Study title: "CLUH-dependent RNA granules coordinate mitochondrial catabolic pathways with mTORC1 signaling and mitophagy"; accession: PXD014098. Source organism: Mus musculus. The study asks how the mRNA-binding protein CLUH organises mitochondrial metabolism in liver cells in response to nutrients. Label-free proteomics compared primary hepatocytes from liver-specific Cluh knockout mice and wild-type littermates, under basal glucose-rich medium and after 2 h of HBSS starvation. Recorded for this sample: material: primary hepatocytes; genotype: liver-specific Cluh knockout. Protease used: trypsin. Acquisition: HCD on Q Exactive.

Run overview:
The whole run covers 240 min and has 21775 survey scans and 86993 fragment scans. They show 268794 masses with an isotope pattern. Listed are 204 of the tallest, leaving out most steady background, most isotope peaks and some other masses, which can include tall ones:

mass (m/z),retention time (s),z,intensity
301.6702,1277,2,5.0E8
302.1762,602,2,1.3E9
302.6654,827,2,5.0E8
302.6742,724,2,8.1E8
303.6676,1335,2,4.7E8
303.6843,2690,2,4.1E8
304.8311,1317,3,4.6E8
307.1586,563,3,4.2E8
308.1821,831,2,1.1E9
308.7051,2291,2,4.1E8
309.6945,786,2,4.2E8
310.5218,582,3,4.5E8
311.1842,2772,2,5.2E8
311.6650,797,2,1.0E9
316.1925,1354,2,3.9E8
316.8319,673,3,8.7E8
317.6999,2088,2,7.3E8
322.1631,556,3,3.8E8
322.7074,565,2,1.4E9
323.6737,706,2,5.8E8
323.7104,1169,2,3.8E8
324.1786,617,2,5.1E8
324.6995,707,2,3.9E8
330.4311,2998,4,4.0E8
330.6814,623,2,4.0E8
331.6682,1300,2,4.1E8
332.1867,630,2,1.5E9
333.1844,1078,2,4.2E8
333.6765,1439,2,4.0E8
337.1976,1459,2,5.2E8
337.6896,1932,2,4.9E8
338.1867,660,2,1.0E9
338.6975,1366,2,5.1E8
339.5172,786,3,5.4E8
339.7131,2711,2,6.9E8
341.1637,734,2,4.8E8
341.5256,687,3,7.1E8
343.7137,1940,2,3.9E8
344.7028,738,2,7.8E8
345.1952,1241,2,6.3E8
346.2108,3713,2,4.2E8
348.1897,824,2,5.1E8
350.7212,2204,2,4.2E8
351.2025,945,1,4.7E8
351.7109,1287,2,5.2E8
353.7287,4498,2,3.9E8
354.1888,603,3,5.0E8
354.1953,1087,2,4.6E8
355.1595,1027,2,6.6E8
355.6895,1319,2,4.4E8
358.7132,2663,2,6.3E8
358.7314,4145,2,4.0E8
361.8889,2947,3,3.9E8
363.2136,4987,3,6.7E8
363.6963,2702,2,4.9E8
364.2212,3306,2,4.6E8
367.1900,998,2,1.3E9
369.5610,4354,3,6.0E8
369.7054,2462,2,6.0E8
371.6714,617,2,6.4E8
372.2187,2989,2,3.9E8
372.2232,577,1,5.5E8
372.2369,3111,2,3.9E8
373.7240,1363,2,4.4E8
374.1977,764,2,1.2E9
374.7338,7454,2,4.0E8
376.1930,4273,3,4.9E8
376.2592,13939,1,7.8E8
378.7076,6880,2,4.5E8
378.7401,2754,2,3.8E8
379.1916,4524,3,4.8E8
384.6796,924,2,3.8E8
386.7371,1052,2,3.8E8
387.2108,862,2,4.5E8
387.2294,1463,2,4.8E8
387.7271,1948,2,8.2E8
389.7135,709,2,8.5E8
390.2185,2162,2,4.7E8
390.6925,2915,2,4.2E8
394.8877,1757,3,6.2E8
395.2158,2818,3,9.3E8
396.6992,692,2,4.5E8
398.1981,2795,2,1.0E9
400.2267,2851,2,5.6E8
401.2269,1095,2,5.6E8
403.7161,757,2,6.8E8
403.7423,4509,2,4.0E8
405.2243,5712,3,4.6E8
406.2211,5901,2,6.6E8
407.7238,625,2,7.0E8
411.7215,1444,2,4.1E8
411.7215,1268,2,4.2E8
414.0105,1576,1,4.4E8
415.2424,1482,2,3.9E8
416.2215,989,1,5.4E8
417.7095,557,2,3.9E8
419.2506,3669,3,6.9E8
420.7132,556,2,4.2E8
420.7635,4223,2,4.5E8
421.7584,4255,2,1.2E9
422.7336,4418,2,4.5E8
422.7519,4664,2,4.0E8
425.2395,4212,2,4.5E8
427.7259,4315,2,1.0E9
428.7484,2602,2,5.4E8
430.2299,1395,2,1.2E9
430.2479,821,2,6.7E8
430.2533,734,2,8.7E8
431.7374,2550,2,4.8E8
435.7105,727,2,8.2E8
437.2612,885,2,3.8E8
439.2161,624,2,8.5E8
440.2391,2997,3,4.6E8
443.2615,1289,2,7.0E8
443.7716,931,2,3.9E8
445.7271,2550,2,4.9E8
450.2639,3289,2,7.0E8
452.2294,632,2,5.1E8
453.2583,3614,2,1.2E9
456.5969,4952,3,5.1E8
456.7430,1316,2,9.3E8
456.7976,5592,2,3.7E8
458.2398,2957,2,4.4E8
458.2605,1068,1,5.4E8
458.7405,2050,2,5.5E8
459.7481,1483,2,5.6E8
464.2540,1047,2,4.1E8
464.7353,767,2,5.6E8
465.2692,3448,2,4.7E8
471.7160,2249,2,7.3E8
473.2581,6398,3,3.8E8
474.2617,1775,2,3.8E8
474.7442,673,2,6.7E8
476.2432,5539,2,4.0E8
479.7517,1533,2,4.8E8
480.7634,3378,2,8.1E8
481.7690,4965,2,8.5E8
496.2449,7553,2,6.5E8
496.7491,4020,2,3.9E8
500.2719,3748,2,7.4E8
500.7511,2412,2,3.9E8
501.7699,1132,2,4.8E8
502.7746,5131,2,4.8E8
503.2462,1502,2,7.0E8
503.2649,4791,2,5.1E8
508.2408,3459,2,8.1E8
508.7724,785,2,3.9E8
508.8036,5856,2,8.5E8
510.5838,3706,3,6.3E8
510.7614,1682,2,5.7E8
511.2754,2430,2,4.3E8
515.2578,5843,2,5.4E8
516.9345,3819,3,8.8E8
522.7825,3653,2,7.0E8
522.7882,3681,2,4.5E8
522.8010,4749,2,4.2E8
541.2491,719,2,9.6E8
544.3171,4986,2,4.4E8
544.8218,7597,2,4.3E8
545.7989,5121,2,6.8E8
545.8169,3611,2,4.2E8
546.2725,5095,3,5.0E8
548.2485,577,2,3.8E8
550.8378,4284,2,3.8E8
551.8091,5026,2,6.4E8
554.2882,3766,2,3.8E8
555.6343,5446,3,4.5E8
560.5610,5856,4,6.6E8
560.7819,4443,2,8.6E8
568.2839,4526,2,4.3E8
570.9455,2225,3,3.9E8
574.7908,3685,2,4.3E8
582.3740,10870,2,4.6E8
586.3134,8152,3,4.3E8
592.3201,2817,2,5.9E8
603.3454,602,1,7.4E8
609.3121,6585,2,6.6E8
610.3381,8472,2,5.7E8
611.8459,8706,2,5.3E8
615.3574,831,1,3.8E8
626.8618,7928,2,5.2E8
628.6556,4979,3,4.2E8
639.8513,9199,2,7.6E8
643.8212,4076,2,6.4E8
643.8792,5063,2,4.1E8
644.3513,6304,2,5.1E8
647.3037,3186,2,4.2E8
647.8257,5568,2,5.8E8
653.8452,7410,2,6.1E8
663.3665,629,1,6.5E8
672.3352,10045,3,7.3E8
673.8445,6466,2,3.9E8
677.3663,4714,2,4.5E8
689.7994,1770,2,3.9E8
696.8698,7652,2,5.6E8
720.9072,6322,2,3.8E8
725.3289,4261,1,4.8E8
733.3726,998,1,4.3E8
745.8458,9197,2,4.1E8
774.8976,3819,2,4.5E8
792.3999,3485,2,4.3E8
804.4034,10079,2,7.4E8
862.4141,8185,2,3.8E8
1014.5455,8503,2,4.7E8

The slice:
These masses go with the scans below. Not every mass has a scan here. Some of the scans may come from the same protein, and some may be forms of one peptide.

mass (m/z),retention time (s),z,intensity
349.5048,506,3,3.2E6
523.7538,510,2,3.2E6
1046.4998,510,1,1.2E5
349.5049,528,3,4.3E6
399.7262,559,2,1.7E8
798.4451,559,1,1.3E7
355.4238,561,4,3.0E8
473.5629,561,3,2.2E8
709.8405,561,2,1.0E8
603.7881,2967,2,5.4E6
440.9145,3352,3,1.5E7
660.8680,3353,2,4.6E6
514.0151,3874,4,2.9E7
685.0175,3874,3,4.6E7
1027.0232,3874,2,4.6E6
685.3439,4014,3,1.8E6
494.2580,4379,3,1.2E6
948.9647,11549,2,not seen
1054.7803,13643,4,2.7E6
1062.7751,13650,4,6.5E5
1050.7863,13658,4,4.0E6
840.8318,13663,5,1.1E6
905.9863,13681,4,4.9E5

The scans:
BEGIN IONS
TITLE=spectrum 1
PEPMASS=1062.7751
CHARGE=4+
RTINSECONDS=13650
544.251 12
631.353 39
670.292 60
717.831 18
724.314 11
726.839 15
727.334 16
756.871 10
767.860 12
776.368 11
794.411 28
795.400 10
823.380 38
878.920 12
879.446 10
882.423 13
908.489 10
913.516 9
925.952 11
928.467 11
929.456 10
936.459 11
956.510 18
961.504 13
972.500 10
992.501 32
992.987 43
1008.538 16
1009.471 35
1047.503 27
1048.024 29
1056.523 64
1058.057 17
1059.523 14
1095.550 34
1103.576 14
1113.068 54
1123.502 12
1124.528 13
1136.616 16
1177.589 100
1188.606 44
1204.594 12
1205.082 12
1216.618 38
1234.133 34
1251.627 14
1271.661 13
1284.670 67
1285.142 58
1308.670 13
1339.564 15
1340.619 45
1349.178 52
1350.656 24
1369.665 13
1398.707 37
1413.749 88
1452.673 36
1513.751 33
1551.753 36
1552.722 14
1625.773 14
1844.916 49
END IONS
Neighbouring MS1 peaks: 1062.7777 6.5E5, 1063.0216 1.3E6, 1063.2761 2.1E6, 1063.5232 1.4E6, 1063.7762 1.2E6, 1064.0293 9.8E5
Fragment ions: y6 (631.353); y7 (794.411); y9 (1008.538); y10 (1136.616); y17^2+ (992.501); y18^2+ (1056.523); y19^2+ (1113.068); y20^2+ (1177.589); y21^2+ (1234.133); y22^2+ (1284.670); y23^2+ (1349.178); y24^2+ (1398.707); b6 (724.314); b7 (823.380); b8 (1009.471); b9 (1123.502); b11 (1339.564); b11^2+ (670.292); b12 (1452.673); b12^2+ (726.839); b13 (1551.753); b13^2+ (776.368); y18-NH3^2+ (1048.024); b12-H2O^2+ (717.831); b13-NH3^2+ (767.860); b15-H2O^2+ (882.423); b19-NH3^2+ (1124.528); b12^2+ isotope (727.334)
Suggested sequence: TFDRGM(+15.99)VWNTDLVETLELQNLM(+31.99)LC(+57.02)ALQTIYGAEARK
Confidence: 35%

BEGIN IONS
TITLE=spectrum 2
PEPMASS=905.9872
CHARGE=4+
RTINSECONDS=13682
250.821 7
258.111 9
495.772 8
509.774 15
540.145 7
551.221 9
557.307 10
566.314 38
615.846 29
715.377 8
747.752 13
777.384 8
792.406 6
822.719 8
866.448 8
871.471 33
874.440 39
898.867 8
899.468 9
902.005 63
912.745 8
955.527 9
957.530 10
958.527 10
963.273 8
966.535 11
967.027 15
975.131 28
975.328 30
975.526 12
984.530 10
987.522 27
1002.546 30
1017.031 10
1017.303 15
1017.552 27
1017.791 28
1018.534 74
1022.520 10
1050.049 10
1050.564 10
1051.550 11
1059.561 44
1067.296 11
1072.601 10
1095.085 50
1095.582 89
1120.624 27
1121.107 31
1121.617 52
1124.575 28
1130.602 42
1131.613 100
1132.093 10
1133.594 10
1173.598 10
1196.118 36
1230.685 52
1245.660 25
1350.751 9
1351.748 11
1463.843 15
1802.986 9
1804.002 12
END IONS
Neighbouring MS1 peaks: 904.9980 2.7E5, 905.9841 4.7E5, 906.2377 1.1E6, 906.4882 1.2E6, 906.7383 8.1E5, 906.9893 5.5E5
Fragment ions: y4 (551.221); y6 (777.384); y7 (874.440); y8 (987.522); y9 (1124.575); y11 (1350.751); y12 (1463.843); y15 (1802.986); y15^2+ (902.005); y16^2+ (966.535); y18^2+ (1059.561); y19^2+ (1095.085); y20^2+ (1130.602); y21^2+ (1196.118); y22^2+ (1245.660); b8 (871.471); b9 (1018.534); b9^2+ (509.774); b10 (1131.613); b10^2+ (566.314); b11 (1230.685); b11^2+ (615.846); y16-H2O^2+ (957.530); y18-H2O^2+ (1050.564); b10-H2O^2+ (557.307); int AAD (258.111); y19^2+ isotope (1095.582); y11 isotope (1351.748); y15 isotope (1804.002)
Suggested sequence: TLNRGISEFIVMAADAEPLEIILHLPLLC(+57.02)EDK
Confidence: 99%

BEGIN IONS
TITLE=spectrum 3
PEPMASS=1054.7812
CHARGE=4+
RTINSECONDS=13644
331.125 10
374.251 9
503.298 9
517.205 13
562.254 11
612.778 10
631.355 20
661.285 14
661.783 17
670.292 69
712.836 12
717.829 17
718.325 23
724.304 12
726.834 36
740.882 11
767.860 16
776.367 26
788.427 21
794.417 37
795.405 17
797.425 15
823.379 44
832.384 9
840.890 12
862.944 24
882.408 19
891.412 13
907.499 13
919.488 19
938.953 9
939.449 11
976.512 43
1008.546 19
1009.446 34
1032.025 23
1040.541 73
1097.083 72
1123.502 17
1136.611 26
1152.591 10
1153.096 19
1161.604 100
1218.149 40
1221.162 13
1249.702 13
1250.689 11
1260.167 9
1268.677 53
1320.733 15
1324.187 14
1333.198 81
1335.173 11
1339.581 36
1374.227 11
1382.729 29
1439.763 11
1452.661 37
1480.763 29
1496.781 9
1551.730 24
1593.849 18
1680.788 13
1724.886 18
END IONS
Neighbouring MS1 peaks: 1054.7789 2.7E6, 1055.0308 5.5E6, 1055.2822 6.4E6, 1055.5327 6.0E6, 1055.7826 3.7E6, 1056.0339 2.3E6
Fragment ions: y3 (374.251); y4 (503.298); y6 (631.355); y7 (794.417); y8 (907.499); y9 (1008.546); y10 (1136.611); y11 (1249.702); y12 (1320.733); y13 (1480.763); y13^2+ (740.882); y14 (1593.849); y14^2+ (797.425); y15 (1724.886); y15^2+ (862.944); y16^2+ (919.488); y17^2+ (976.512); y18^2+ (1040.541); y19^2+ (1097.083); y20^2+ (1161.604); y21^2+ (1218.149); y22^2+ (1268.677); y23^2+ (1333.198); y24^2+ (1382.729); y26^2+ (1496.781); b6 (724.304); b7 (823.379); b9 (1123.502); b9^2+ (562.254); b10^2+ (612.778); b11 (1339.581); b11^2+ (670.292); b12 (1452.661); b12^2+ (726.834); b13 (1551.730); b13^2+ (776.367); b14 (1680.788); b14^2+ (840.890); b15^2+ (891.412); y14-H2O^2+ (788.427); y18-NH3^2+ (1032.025); y20-H2O^2+ (1152.591); y20-NH3^2+ (1153.096); y22-NH3^2+ (1260.167); y23-H2O^2+ (1324.187); b11-H2O^2+ (661.285); b11-NH3^2+ (661.783); b12-H2O^2+ (717.829); b12-NH3^2+ (718.325); b13-NH3^2+ (767.860); b14-NH3^2+ (832.384); b15-H2O^2+ (882.408); b16-H2O^2+ (938.953); b16-NH3^2+ (939.449); int NTD (331.125); int WNTD (517.205)
Suggested sequence: TFDRGM(+15.99)VWNTDLVETLELQNLMLC(+57.02)ALQTIYGAEARK
Confidence: 99%

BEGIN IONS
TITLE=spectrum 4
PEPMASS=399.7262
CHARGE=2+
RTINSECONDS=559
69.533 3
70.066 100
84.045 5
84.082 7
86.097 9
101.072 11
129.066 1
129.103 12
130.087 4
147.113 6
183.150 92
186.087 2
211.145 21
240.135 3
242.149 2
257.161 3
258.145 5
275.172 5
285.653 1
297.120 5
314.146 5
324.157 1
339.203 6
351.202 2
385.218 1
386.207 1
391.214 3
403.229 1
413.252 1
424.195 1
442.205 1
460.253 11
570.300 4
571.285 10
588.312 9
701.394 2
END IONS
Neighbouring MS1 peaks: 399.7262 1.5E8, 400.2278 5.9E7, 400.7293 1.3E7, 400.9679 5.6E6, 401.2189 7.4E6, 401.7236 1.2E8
Fragment ions: y1 (147.113); y2 (275.172); y3 (403.229); y4 (460.253); y5 (588.312); y6 (701.394); y6^2+ (351.202); b2 (211.145); b3 (339.203); y1-H2O (129.103); y1-NH3 (130.087); y2-H2O (257.161); y2-NH3 (258.145); y3-H2O (385.218); y3-NH3 (386.207); y5-NH3 (571.285); a2 (183.150); parent-NH3^2+ (391.214); int QG (186.087); int IQ (242.149); int QGQ (314.146); int QGQQ (442.205); imm P (70.066); imm Q-NH3 (84.045); imm K-NH3 (84.082); imm L/I (86.097); imm Q (101.072)
Suggested sequence: PIQGQQK
Confidence: 99%

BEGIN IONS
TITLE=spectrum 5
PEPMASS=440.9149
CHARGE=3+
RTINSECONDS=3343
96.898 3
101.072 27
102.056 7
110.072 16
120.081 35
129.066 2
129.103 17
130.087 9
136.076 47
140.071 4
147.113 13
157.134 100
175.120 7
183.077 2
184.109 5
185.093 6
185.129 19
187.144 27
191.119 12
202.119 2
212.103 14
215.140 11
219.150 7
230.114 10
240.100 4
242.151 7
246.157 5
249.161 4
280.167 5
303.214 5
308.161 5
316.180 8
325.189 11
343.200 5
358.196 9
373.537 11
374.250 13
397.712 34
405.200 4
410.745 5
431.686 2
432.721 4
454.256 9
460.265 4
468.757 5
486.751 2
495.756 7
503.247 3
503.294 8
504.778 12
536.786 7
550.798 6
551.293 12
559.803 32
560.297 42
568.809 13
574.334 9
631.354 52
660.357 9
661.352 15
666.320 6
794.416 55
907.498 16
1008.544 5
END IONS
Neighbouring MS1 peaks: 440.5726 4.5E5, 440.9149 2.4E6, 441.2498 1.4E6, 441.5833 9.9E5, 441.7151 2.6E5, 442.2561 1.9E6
Compared with scan 3, this peptide measures about 2895.37 Da lighter. Recurring here: scan 3's y3, y4, y6, y7, y8 and y9.
Fragment ions: y1 (147.113); y2 (303.214); y3 (374.250); y4 (503.294); y5 (574.334); y6 (631.354); y6^2+ (316.180); y7 (794.416); y7^2+ (397.712); y8 (907.498); y8^2+ (454.256); y9 (1008.544); y9^2+ (504.778); y10^2+ (568.809); b2 (185.129); y1-H2O (129.103); y1-NH3 (130.087); y10-H2O^2+ (559.803); y10-NH3^2+ (560.297); a2 (157.134); int GA (129.066); int TI-CO (187.144); int QT-CO (202.119); int QT-H2O (212.103); int TI (215.140); int QT (230.114); int LQ (242.151); int LQT-H2O (325.189); int LQT (343.200); imm Q (101.072); imm E (102.056); imm Y (136.076)
Suggested sequence: ALQTIYGAEARK
Confidence: 99%

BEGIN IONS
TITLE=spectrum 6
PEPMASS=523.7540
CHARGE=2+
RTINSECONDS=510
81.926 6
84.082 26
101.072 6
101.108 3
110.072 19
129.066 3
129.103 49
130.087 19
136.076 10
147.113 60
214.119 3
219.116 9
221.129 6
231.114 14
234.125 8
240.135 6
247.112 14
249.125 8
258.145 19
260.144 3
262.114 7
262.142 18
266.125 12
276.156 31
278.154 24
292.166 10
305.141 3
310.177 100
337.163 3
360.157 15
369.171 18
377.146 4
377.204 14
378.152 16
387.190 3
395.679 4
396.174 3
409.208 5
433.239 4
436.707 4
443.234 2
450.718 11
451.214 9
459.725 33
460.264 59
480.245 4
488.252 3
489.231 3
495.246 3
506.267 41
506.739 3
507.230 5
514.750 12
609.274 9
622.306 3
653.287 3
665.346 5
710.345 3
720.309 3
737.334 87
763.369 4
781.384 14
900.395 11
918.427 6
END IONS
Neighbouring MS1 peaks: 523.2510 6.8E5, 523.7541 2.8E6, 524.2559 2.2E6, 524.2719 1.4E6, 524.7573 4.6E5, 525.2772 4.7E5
Fragment ions: y1 (147.113); y2 (310.177); y5 (710.345); y6 (781.384); y7^2+ (459.725); y8^2+ (495.246); b2 (129.066); b3 (266.125); b4 (337.163); b6 (622.306); b7 (737.334); b7^2+ (369.171); b8 (900.395); y1-H2O (129.103); y1-NH3 (130.087); y2-H2O (292.166); y6-H2O (763.369); y7-H2O^2+ (450.718); y7-NH3^2+ (451.214); b7-NH3 (720.309); a2 (101.072); parent-H2O^2+ (514.750); imm K-NH3 (84.082); imm K (101.108); imm H (110.072); imm Y (136.076)
Suggested sequence: GAHAREDYK
Confidence: 99%

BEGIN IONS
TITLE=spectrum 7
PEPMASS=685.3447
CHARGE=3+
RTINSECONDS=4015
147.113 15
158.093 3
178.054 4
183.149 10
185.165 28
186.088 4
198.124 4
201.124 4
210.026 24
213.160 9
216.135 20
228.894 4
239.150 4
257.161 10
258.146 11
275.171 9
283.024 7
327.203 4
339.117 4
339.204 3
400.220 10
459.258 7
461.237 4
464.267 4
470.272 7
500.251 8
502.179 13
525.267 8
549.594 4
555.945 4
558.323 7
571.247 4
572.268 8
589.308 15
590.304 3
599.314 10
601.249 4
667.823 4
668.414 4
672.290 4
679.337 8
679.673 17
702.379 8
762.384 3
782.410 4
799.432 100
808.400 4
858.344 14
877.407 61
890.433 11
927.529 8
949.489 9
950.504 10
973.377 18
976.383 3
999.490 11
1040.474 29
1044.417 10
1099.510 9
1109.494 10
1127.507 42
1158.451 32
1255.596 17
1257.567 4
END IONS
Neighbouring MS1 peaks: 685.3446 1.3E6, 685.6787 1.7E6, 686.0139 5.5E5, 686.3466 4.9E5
Fragment ions: y1 (147.113); y2 (275.171); y4 (461.237); y6 (702.379); y7 (799.432); y7^2+ (400.220); y8 (927.529); y8^2+ (464.267); b4 (470.272); b5 (599.314); b6 (762.384); b7 (877.407); b8 (1040.474); b9 (1127.507); b10 (1255.596); b15^2+ (890.433); y2-H2O (257.161); y2-NH3 (258.146); y5-NH3 (572.268); y7-NH3 (782.410); b2-NH3 (239.150); b9-H2O (1109.494); b11-H2O^2+ (667.823); a9 (1099.510); parent-H2O^3+ (679.337); parent-NH3^3+ (679.673); int QG-CO (158.093); int QG (186.088); int SK-H2O (198.124); int SK (216.135); int PIQ (339.204); int RVDE (500.251); int PIQGQ(+0.98) (525.267)
Suggested sequence: VRVDEYDYSKPIQGQ(+0.98)QK
Confidence: 95%

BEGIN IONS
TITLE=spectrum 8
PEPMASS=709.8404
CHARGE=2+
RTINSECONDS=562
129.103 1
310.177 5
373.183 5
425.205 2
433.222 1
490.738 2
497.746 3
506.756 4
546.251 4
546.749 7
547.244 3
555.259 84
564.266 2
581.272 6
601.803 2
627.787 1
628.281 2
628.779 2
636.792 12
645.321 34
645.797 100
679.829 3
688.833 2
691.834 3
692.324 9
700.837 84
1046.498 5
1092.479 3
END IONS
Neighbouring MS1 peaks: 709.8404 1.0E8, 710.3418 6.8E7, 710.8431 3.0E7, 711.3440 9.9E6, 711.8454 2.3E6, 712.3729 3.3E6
Fragment ions: y2 (310.177); y3 (425.205); y9 (1046.498); y10^2+ (601.803); y11^2+ (645.321); b3 (373.183); b8^2+ (433.222); b9^2+ (497.746); b10^2+ (555.259); b11^2+ (636.792); y1-H2O (129.103); b7-NH3 (692.324); b10-NH3 (1092.479); b10-H2O^2+ (546.251); b10-NH3^2+ (546.749); b11-H2O^2+ (627.787); b11-NH3^2+ (628.281); parent-H2O^2+ (700.837); b11-NH3^2+ isotope (628.779)
Suggested sequence: ESRGAHAREDYK
Confidence: 99%

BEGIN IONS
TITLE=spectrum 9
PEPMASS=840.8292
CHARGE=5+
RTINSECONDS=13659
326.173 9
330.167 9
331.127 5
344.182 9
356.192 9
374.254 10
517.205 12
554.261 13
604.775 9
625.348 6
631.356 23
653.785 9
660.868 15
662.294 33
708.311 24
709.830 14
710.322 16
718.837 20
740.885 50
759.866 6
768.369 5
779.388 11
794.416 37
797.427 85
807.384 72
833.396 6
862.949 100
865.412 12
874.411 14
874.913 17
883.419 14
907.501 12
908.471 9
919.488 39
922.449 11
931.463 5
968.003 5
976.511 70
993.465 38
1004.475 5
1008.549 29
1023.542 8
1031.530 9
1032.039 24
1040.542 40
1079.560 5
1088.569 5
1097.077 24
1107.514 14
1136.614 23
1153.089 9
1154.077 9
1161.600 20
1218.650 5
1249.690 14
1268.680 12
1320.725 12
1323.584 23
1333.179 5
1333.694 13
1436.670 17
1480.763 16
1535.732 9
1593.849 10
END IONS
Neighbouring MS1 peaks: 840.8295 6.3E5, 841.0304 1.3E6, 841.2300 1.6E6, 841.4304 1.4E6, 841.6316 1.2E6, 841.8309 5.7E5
Against scan 3, this peptide measures about 15.99 Da lighter. Recurring here: scan 3's y15^2+, y16^2+, y17^2+, y18^2+, y19^2+, y20^2+, y22^2+ and y23^2+. Moved by the same mass, divided by the ion's charge: that scan's b6 to 708.311, b7 to 807.384, b9 to 1107.514, b9^2+ to 554.261, b10^2+ to 604.775.
Fragment ions: y3 (374.254); y6 (631.356); y7 (794.416); y8 (907.501); y9 (1008.549); y10 (1136.614); y11 (1249.690); y11^2+ (625.348); y12 (1320.725); y12^2+ (660.868); y13 (1480.763); y13^2+ (740.885); y14 (1593.849); y14^2+ (797.427); y15^2+ (862.949); y16^2+ (919.488); y17^2+ (976.511); y18^2+ (1040.542); y19^2+ (1097.077); y20^2+ (1161.600); y22^2+ (1268.680); y23^2+ (1333.179); b6 (708.311); b7 (807.384); b8 (993.465); b9 (1107.514); b9^2+ (554.261); b10^2+ (604.775); b11 (1323.584); b11^2+ (662.294); b12 (1436.670); b12^2+ (718.837); b13 (1535.732); b13^2+ (768.369); b15^2+ (883.419); b17^2+ (1004.475); y17-NH3^2+ (968.003); y18-H2O^2+ (1031.530); y18-NH3^2+ (1032.039); y19-NH3^2+ (1088.569); y20-NH3^2+ (1153.089); b11-NH3^2+ (653.785); b12-H2O^2+ (709.830); b12-NH3^2+ (710.322); b13-NH3^2+ (759.866); b15-H2O^2+ (874.411); b15-NH3^2+ (874.913); a7 (779.388); int ETL-H2O (326.173); int TDL (330.167); int NTD (331.127); int ETL (344.182); int LQN (356.192); int WNTD (517.205)
Suggested sequence: TFDRGMVWNTDLVETLELQNLMLC(+57.02)ALQTIYGAEARK
Confidence: 99%

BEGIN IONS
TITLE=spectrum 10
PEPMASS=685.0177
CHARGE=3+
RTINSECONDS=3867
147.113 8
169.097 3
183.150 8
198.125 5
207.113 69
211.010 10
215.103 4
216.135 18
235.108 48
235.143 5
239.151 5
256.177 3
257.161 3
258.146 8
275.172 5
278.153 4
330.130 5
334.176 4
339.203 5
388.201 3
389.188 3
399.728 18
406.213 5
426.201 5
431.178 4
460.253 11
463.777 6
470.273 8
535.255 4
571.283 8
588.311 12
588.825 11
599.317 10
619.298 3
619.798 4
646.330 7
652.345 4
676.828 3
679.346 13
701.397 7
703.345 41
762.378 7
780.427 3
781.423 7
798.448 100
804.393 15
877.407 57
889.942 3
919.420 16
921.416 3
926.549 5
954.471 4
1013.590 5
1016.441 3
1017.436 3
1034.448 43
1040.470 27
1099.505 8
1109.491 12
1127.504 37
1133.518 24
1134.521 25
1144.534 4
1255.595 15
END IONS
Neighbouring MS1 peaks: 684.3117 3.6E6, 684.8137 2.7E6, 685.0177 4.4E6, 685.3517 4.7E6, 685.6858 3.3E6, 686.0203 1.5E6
Compared with scan 7, the neutral mass is about 0.98 Da lighter. Shared peaks include scan 7's b5, b6, b7, b8, b9, b10, y1 and y2. Moved by the same mass, divided by the ion's charge: scan 7's b15^2+ to 889.942, y4 to 460.253, y6 to 701.397, y7 to 798.448, y7^2+ to 399.728.
Fragment ions: y1 (147.113); y2 (275.172); y4 (460.253); y5 (588.311); y6 (701.397); y7 (798.448); y7^2+ (399.728); y8 (926.549); y8^2+ (463.777); y10^2+ (588.825); b2 (256.177); b4 (470.273); b5 (599.317); b6 (762.378); b7 (877.407); b8 (1040.470); b9 (1127.504); b10 (1255.595); b11^2+ (676.828); b15^2+ (889.942); y2-H2O (257.161); y2-NH3 (258.146); y5-NH3 (571.283); y7-NH3 (781.423); b2-NH3 (239.151); b9-H2O (1109.491); b10-H2O^2+ (619.298); a9 (1099.505); parent-NH3^3+ (679.346); int SK-H2O (198.125); int VD (215.103); int SK (216.135); int PIQ (339.203); int PIQGQQ (652.345); b10-H2O^2+ isotope (619.798)
Suggested sequence: VRVDEYDYSKPIQGQQK
Confidence: 99%

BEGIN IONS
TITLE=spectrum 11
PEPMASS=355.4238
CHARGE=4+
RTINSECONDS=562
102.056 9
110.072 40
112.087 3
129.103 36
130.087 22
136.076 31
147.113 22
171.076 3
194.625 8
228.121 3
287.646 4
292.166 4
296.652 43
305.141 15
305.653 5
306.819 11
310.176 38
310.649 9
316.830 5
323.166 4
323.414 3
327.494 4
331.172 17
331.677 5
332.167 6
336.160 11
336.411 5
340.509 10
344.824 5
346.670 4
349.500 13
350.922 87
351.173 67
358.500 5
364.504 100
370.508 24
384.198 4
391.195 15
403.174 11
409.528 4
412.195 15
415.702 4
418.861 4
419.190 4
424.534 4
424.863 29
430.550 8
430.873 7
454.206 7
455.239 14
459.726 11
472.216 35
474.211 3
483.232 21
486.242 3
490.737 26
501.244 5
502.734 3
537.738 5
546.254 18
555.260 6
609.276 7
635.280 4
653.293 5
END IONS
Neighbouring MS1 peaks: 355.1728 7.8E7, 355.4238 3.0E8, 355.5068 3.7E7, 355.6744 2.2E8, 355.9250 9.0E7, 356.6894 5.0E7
Against scan 6, this peptide measures about 372.17 Da heavier. The peaks in common include that scan's y1, y2 and y7^2+. Moved by the same mass, divided by the ion's charge: scan 6's b2 to 501.244 (b5 here), b7^2+ to 555.260 (b10^2+ here).
Fragment ions: y1 (147.113); y2 (310.176); y6^2+ (391.195); y7^2+ (459.726); y7^3+ (306.819); y11^3+ (430.550); y11^4+ (323.166); b5 (501.244); b9^3+ (332.167); b10^2+ (555.260); b10^3+ (370.508); b11^3+ (424.863); y1-H2O (129.103); y1-NH3 (130.087); y2-H2O (292.166); y5-H2O^2+ (346.670); y8-H2O^2+ (486.242); b4-H2O (412.195); b5-H2O (483.232); b6-H2O^2+ (310.649); b10-H2O^2+ (546.254); a1 (102.056); parent-H2O^4+ (350.922); int ARED (472.216); imm H (110.072); imm R-NH3 (112.087); imm Y (136.076); y11^4+ isotope (323.414); parent-H2O^4+ isotope (351.173)
Suggested sequence: ESRGAHAREDYK
Confidence: 99%

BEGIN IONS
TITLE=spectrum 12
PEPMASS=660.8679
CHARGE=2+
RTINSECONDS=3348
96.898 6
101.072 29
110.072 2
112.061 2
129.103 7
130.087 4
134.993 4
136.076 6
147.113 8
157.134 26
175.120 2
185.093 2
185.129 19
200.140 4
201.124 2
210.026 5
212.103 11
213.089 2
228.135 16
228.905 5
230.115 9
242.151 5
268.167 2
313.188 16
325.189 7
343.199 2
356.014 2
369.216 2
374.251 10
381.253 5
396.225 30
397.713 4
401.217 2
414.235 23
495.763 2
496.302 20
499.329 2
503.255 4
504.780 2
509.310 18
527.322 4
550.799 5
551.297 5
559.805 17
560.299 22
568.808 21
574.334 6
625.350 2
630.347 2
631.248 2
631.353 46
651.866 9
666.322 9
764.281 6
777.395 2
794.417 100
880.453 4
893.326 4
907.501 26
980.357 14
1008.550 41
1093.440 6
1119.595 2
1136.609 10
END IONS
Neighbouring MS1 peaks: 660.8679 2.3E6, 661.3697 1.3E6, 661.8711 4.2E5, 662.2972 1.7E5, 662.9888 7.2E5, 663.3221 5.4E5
Same neutral mass as scan 5, in a different charge state and at about the same time. Shared peaks include scan 5's y5, y6, y7, y7^2+, y8, y9, y9^2+ and y10^2+.
Fragment ions: y1 (147.113); y3 (374.251); y5 (574.334); y6 (631.353); y7 (794.417); y7^2+ (397.713); y8 (907.501); y9 (1008.550); y9^2+ (504.780); y10 (1136.609); y10^2+ (568.808); y11^2+ (625.350); b2 (185.129); b3 (313.188); b4 (414.235); b5 (527.322); y1-H2O (129.103); y1-NH3 (130.087); y7-NH3 (777.395); y10-H2O^2+ (559.805); y10-NH3^2+ (560.299); b4-H2O (396.225); b5-H2O (509.310); a2 (157.134); a5 (499.329); parent-H2O^2+ (651.866); int QT-H2O (212.103); int QT (230.115); int LQ (242.151); int LQT-H2O (325.189); int LQT (343.199); imm Q (101.072); imm Y (136.076)
Suggested sequence: ALQTIYGAEARK
Confidence: 99%

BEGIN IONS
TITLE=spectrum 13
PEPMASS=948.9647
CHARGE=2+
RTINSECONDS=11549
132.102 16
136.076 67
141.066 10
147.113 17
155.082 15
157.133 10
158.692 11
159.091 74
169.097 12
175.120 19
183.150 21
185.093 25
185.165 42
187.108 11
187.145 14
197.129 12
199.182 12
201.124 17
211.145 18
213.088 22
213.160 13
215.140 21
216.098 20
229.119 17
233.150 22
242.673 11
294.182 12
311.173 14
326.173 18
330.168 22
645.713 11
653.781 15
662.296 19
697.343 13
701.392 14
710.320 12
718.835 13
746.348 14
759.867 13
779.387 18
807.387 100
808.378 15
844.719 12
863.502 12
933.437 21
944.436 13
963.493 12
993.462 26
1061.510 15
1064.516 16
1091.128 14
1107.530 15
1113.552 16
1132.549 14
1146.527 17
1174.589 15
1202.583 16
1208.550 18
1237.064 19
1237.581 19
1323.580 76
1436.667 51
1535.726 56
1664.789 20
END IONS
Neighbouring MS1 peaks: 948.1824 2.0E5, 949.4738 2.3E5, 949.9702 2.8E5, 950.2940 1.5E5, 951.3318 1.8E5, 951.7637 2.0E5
Against scan 9, this peptide measures about 2303.19 Da lighter. Shared peaks include that scan's b7, b8, b11, b11^2+, b12, b12^2+ and b13.
Fragment ions: y1 (132.102); y2 (233.150); b7 (807.387); b8 (993.462); b10 (1208.550); b11 (1323.580); b11^2+ (662.296); b12 (1436.667); b12^2+ (718.835); b13 (1535.726); b14 (1664.789); y2-H2O (215.140); b11-NH3^2+ (653.781); b12-NH3^2+ (710.320); b13-NH3^2+ (759.867); a7 (779.387); int LV-CO (185.165); int DL-CO (201.124); int LV (213.160); int NT (216.098); int DL (229.119); int TDL (330.168); imm W (159.091)
Suggested sequence: TFDRGMVWNTDLVETL
Confidence: 99%

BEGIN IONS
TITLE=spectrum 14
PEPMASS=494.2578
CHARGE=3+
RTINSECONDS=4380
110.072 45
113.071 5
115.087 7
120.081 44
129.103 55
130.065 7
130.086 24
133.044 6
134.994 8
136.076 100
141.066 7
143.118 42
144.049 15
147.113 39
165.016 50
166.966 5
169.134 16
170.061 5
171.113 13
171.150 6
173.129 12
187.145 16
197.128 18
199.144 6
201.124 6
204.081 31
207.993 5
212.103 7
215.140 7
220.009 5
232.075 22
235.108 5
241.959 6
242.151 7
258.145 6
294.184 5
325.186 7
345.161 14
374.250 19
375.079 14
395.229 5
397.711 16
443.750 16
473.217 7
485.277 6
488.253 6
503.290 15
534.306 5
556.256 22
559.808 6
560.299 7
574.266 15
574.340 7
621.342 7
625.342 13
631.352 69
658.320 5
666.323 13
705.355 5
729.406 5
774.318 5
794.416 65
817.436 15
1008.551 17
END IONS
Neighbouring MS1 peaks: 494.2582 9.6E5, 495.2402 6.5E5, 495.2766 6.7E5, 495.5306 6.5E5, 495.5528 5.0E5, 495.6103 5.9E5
Against scan 5, this peptide measures about 160.03 Da heavier. The peaks in common include scan 5's y1, y3, y4, y6, y7, y7^2+ and y9. Shifted by that mass: scan 5's b2 to 345.161 (b3 here).
Fragment ions: y1 (147.113); y3 (374.250); y4 (503.290); y6 (631.352); y7 (794.416); y7^2+ (397.711); y9 (1008.551); b2 (232.075); b3 (345.161); b4 (473.217); b5 (574.266); y1-H2O (129.103); y1-NH3 (130.086); y10-NH3^2+ (560.299); b5-H2O (556.256); a1 (133.044); a2 (204.081); parent-H2O^3+ (488.253); int TI-CO (187.145); int TI-H2O (197.128); int TI (215.140); int LQ (242.151); imm Y (136.076)
Suggested sequence: C(+57.02)ALQTIYGAEARK
Confidence: 99%

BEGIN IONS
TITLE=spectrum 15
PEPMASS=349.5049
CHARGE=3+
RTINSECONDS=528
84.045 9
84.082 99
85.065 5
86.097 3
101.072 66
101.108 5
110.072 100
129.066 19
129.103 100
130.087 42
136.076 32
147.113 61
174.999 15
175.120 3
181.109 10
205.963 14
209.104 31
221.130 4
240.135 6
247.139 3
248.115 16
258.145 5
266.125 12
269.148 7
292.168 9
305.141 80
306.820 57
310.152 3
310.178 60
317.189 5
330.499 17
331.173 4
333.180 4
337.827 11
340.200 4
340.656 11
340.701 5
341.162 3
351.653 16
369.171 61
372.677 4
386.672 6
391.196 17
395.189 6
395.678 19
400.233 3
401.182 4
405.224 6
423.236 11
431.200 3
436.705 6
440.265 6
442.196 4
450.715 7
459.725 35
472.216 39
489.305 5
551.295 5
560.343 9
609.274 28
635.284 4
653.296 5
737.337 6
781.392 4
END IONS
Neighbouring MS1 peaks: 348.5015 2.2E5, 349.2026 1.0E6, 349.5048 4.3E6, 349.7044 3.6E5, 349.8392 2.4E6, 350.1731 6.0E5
The same neutral mass as scan 6, in a different charge state and at about the same time. The peaks in common include that scan's b2, b3, b7, b7^2+, y1, y2, y6 and y7^2+.
Fragment ions: y1 (147.113); y2 (310.178); y6 (781.392); y6^2+ (391.196); y7^2+ (459.725); y7^3+ (306.820); y8^3+ (330.499); b2 (129.066); b3 (266.125); b5^2+ (247.139); b7 (737.337); b7^2+ (369.171); y1-H2O (129.103); y1-NH3 (130.087); y2-H2O (292.168); y7-H2O^2+ (450.715); b3-H2O (248.115); b8-NH3^2+ (442.196); a2 (101.072); int AH-CO (181.109); int AH (209.104); int RED (401.182); int ARED (472.216); imm E-H2O (84.045); imm K-NH3 (84.082); imm K (101.108); imm H (110.072); imm Y (136.076)
Suggested sequence: GAHAREDYK
Confidence: 99%

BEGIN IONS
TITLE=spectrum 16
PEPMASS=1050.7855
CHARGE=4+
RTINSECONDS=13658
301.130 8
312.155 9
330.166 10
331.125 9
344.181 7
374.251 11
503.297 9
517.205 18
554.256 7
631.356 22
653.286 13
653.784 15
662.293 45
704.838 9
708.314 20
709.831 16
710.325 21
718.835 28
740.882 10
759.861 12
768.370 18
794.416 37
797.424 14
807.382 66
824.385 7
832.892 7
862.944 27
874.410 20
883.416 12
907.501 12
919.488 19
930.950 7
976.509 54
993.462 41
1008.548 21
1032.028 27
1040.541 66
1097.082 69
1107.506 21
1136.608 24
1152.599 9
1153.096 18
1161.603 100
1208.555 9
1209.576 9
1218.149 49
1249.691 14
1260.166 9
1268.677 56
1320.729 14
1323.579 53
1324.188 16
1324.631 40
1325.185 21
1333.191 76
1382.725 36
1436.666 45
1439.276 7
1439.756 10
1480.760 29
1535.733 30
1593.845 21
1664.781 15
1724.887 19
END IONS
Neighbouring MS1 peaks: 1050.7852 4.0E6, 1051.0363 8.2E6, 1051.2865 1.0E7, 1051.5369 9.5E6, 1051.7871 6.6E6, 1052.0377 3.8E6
The same neutral mass as scan 9, at another charge and at about the same time. Recurring here: scan 9's y15^2+, y16^2+, y17^2+, y18^2+, y19^2+, y20^2+, y22^2+ and y23^2+.
Fragment ions: y3 (374.251); y4 (503.297); y6 (631.356); y7 (794.416); y8 (907.501); y9 (1008.548); y10 (1136.608); y11 (1249.691); y12 (1320.729); y13 (1480.760); y13^2+ (740.882); y14 (1593.845); y14^2+ (797.424); y15 (1724.887); y15^2+ (862.944); y16^2+ (919.488); y17^2+ (976.509); y18^2+ (1040.541); y19^2+ (1097.082); y20^2+ (1161.603); y21^2+ (1218.149); y22^2+ (1268.677); y23^2+ (1333.191); y24^2+ (1382.725); y25^2+ (1439.276); b6 (708.314); b7 (807.382); b8 (993.462); b9 (1107.506); b9^2+ (554.256); b10 (1208.555); b11 (1323.579); b11^2+ (662.293); b12 (1436.666); b12^2+ (718.835); b13 (1535.733); b13^2+ (768.370); b14 (1664.781); b14^2+ (832.892); b15^2+ (883.416); y18-NH3^2+ (1032.028); y20-H2O^2+ (1152.599); y20-NH3^2+ (1153.096); y22-NH3^2+ (1260.166); y23-H2O^2+ (1324.188); b11-H2O^2+ (653.286); b11-NH3^2+ (653.784); b12-H2O^2+ (709.831); b12-NH3^2+ (710.325); b13-NH3^2+ (759.861); b14-NH3^2+ (824.385); b15-H2O^2+ (874.410); b16-H2O^2+ (930.950); int WN (301.130); int TDL-H2O (312.155); int TDL (330.166); int NTD (331.125); int ETL (344.181); int WNTD (517.205)
Suggested sequence: TFDRGMVWNTDLVETLELQNLMLC(+57.02)ALQTIYGAEARK
Confidence: 90%

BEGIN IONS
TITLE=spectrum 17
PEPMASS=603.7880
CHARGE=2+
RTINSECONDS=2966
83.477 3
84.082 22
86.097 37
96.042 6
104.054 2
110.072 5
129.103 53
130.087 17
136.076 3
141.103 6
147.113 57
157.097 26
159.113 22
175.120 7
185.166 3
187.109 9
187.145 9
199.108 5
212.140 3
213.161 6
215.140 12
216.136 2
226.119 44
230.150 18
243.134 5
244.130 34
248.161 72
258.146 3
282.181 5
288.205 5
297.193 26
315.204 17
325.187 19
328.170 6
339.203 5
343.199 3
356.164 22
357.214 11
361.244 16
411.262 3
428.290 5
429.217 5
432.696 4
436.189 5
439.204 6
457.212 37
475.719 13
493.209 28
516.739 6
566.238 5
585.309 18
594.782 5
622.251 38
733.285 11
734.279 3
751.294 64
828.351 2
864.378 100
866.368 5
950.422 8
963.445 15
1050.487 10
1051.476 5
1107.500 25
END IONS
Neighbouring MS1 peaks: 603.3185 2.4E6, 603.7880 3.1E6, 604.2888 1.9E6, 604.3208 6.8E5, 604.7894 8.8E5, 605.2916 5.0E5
Fragment ions: y1 (147.113); y3 (436.189); y4 (493.209); y5 (622.251); y6 (751.294); y7 (864.378); y7^2+ (432.696); y8 (963.445); y9 (1050.487); y10 (1107.500); b2 (157.097); b3 (244.130); b4 (343.199); y1-NH3 (130.087); y2-H2O (258.146); y6-H2O (733.285); y9-H2O^2+ (516.739); b3-H2O (226.119); b4-H2O (325.187); a2 (129.103); a3 (216.136); a4 (315.204); parent-H2O^2+ (594.782); int SV-CO (159.113); int VL-CO (185.166); int SV (187.109); int VL (213.161); int LQ(+0.98)-CO (215.140); int LQ(+0.98) (243.134); int GSVL (357.214); imm K-NH3 (84.082); imm L/I (86.097)
Suggested sequence: VGSVLQ(+0.98)EGC(+57.02)EK
Confidence: 99%

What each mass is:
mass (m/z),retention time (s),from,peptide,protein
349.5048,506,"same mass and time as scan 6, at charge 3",GAHAREDYK,Sdha
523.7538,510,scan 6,GAHAREDYK,Sdha
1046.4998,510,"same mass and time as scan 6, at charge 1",GAHAREDYK,Sdha
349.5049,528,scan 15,GAHAREDYK,Sdha
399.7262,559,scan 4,PIQGQQK,Sdha
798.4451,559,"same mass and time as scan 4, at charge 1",PIQGQQK,Sdha
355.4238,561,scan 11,ESRGAHAREDYK,Sdha
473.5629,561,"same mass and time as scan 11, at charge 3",ESRGAHAREDYK,Sdha
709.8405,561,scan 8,ESRGAHAREDYK,Sdha
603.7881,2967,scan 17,VGSVLQ(+0.98)EGC(+57.02)EK,Sdha
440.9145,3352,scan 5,ALQTIYGAEARK,Sdha
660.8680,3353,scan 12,ALQTIYGAEARK,Sdha
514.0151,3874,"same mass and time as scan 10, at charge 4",VRVDEYDYSKPIQGQQK,Sdha
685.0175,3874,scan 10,VRVDEYDYSKPIQGQQK,Sdha
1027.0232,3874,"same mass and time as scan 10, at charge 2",VRVDEYDYSKPIQGQQK,Sdha
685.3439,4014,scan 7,VRVDEYDYSKPIQGQ(+0.98)QK,Sdha
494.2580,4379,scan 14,C(+57.02)ALQTIYGAEARK,Sdha
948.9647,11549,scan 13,TFDRGMVWNTDLVETL,Sdha
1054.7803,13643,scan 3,TFDRGM(+15.99)VWNTDLVETLELQNLMLC(+57.02)ALQTIYGAEARK,Sdha
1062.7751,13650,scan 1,TFDRGM(+15.99)VWNTDLVETLELQNLM(+31.99)LC(+57.02)ALQTIYGAEARK (only a guess),"Sdha, if the peptide is right"
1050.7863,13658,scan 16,TFDRGMVWNTDLVETLELQNLMLC(+57.02)ALQTIYGAEARK,Sdha
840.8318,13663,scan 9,TFDRGMVWNTDLVETLELQNLMLC(+57.02)ALQTIYGAEARK,Sdha
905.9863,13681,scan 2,TLNRGISEFIVMAADAEPLEIILHLPLLC(+57.02)EDK,Snu13

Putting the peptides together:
- Scans 3, 4, 5, 6, 7, 8, 9, 10, 11, 12, 13, 14, 15, 16 and 17: 9 peptides of Succinate dehydrogenase [ubiquinone] flavoprotein subunit, mitochondrial (Sdha, Q8K2B3). These scans cover residues 528-538 and 551-615 of its 664 residues. Scan 1 may belong here too.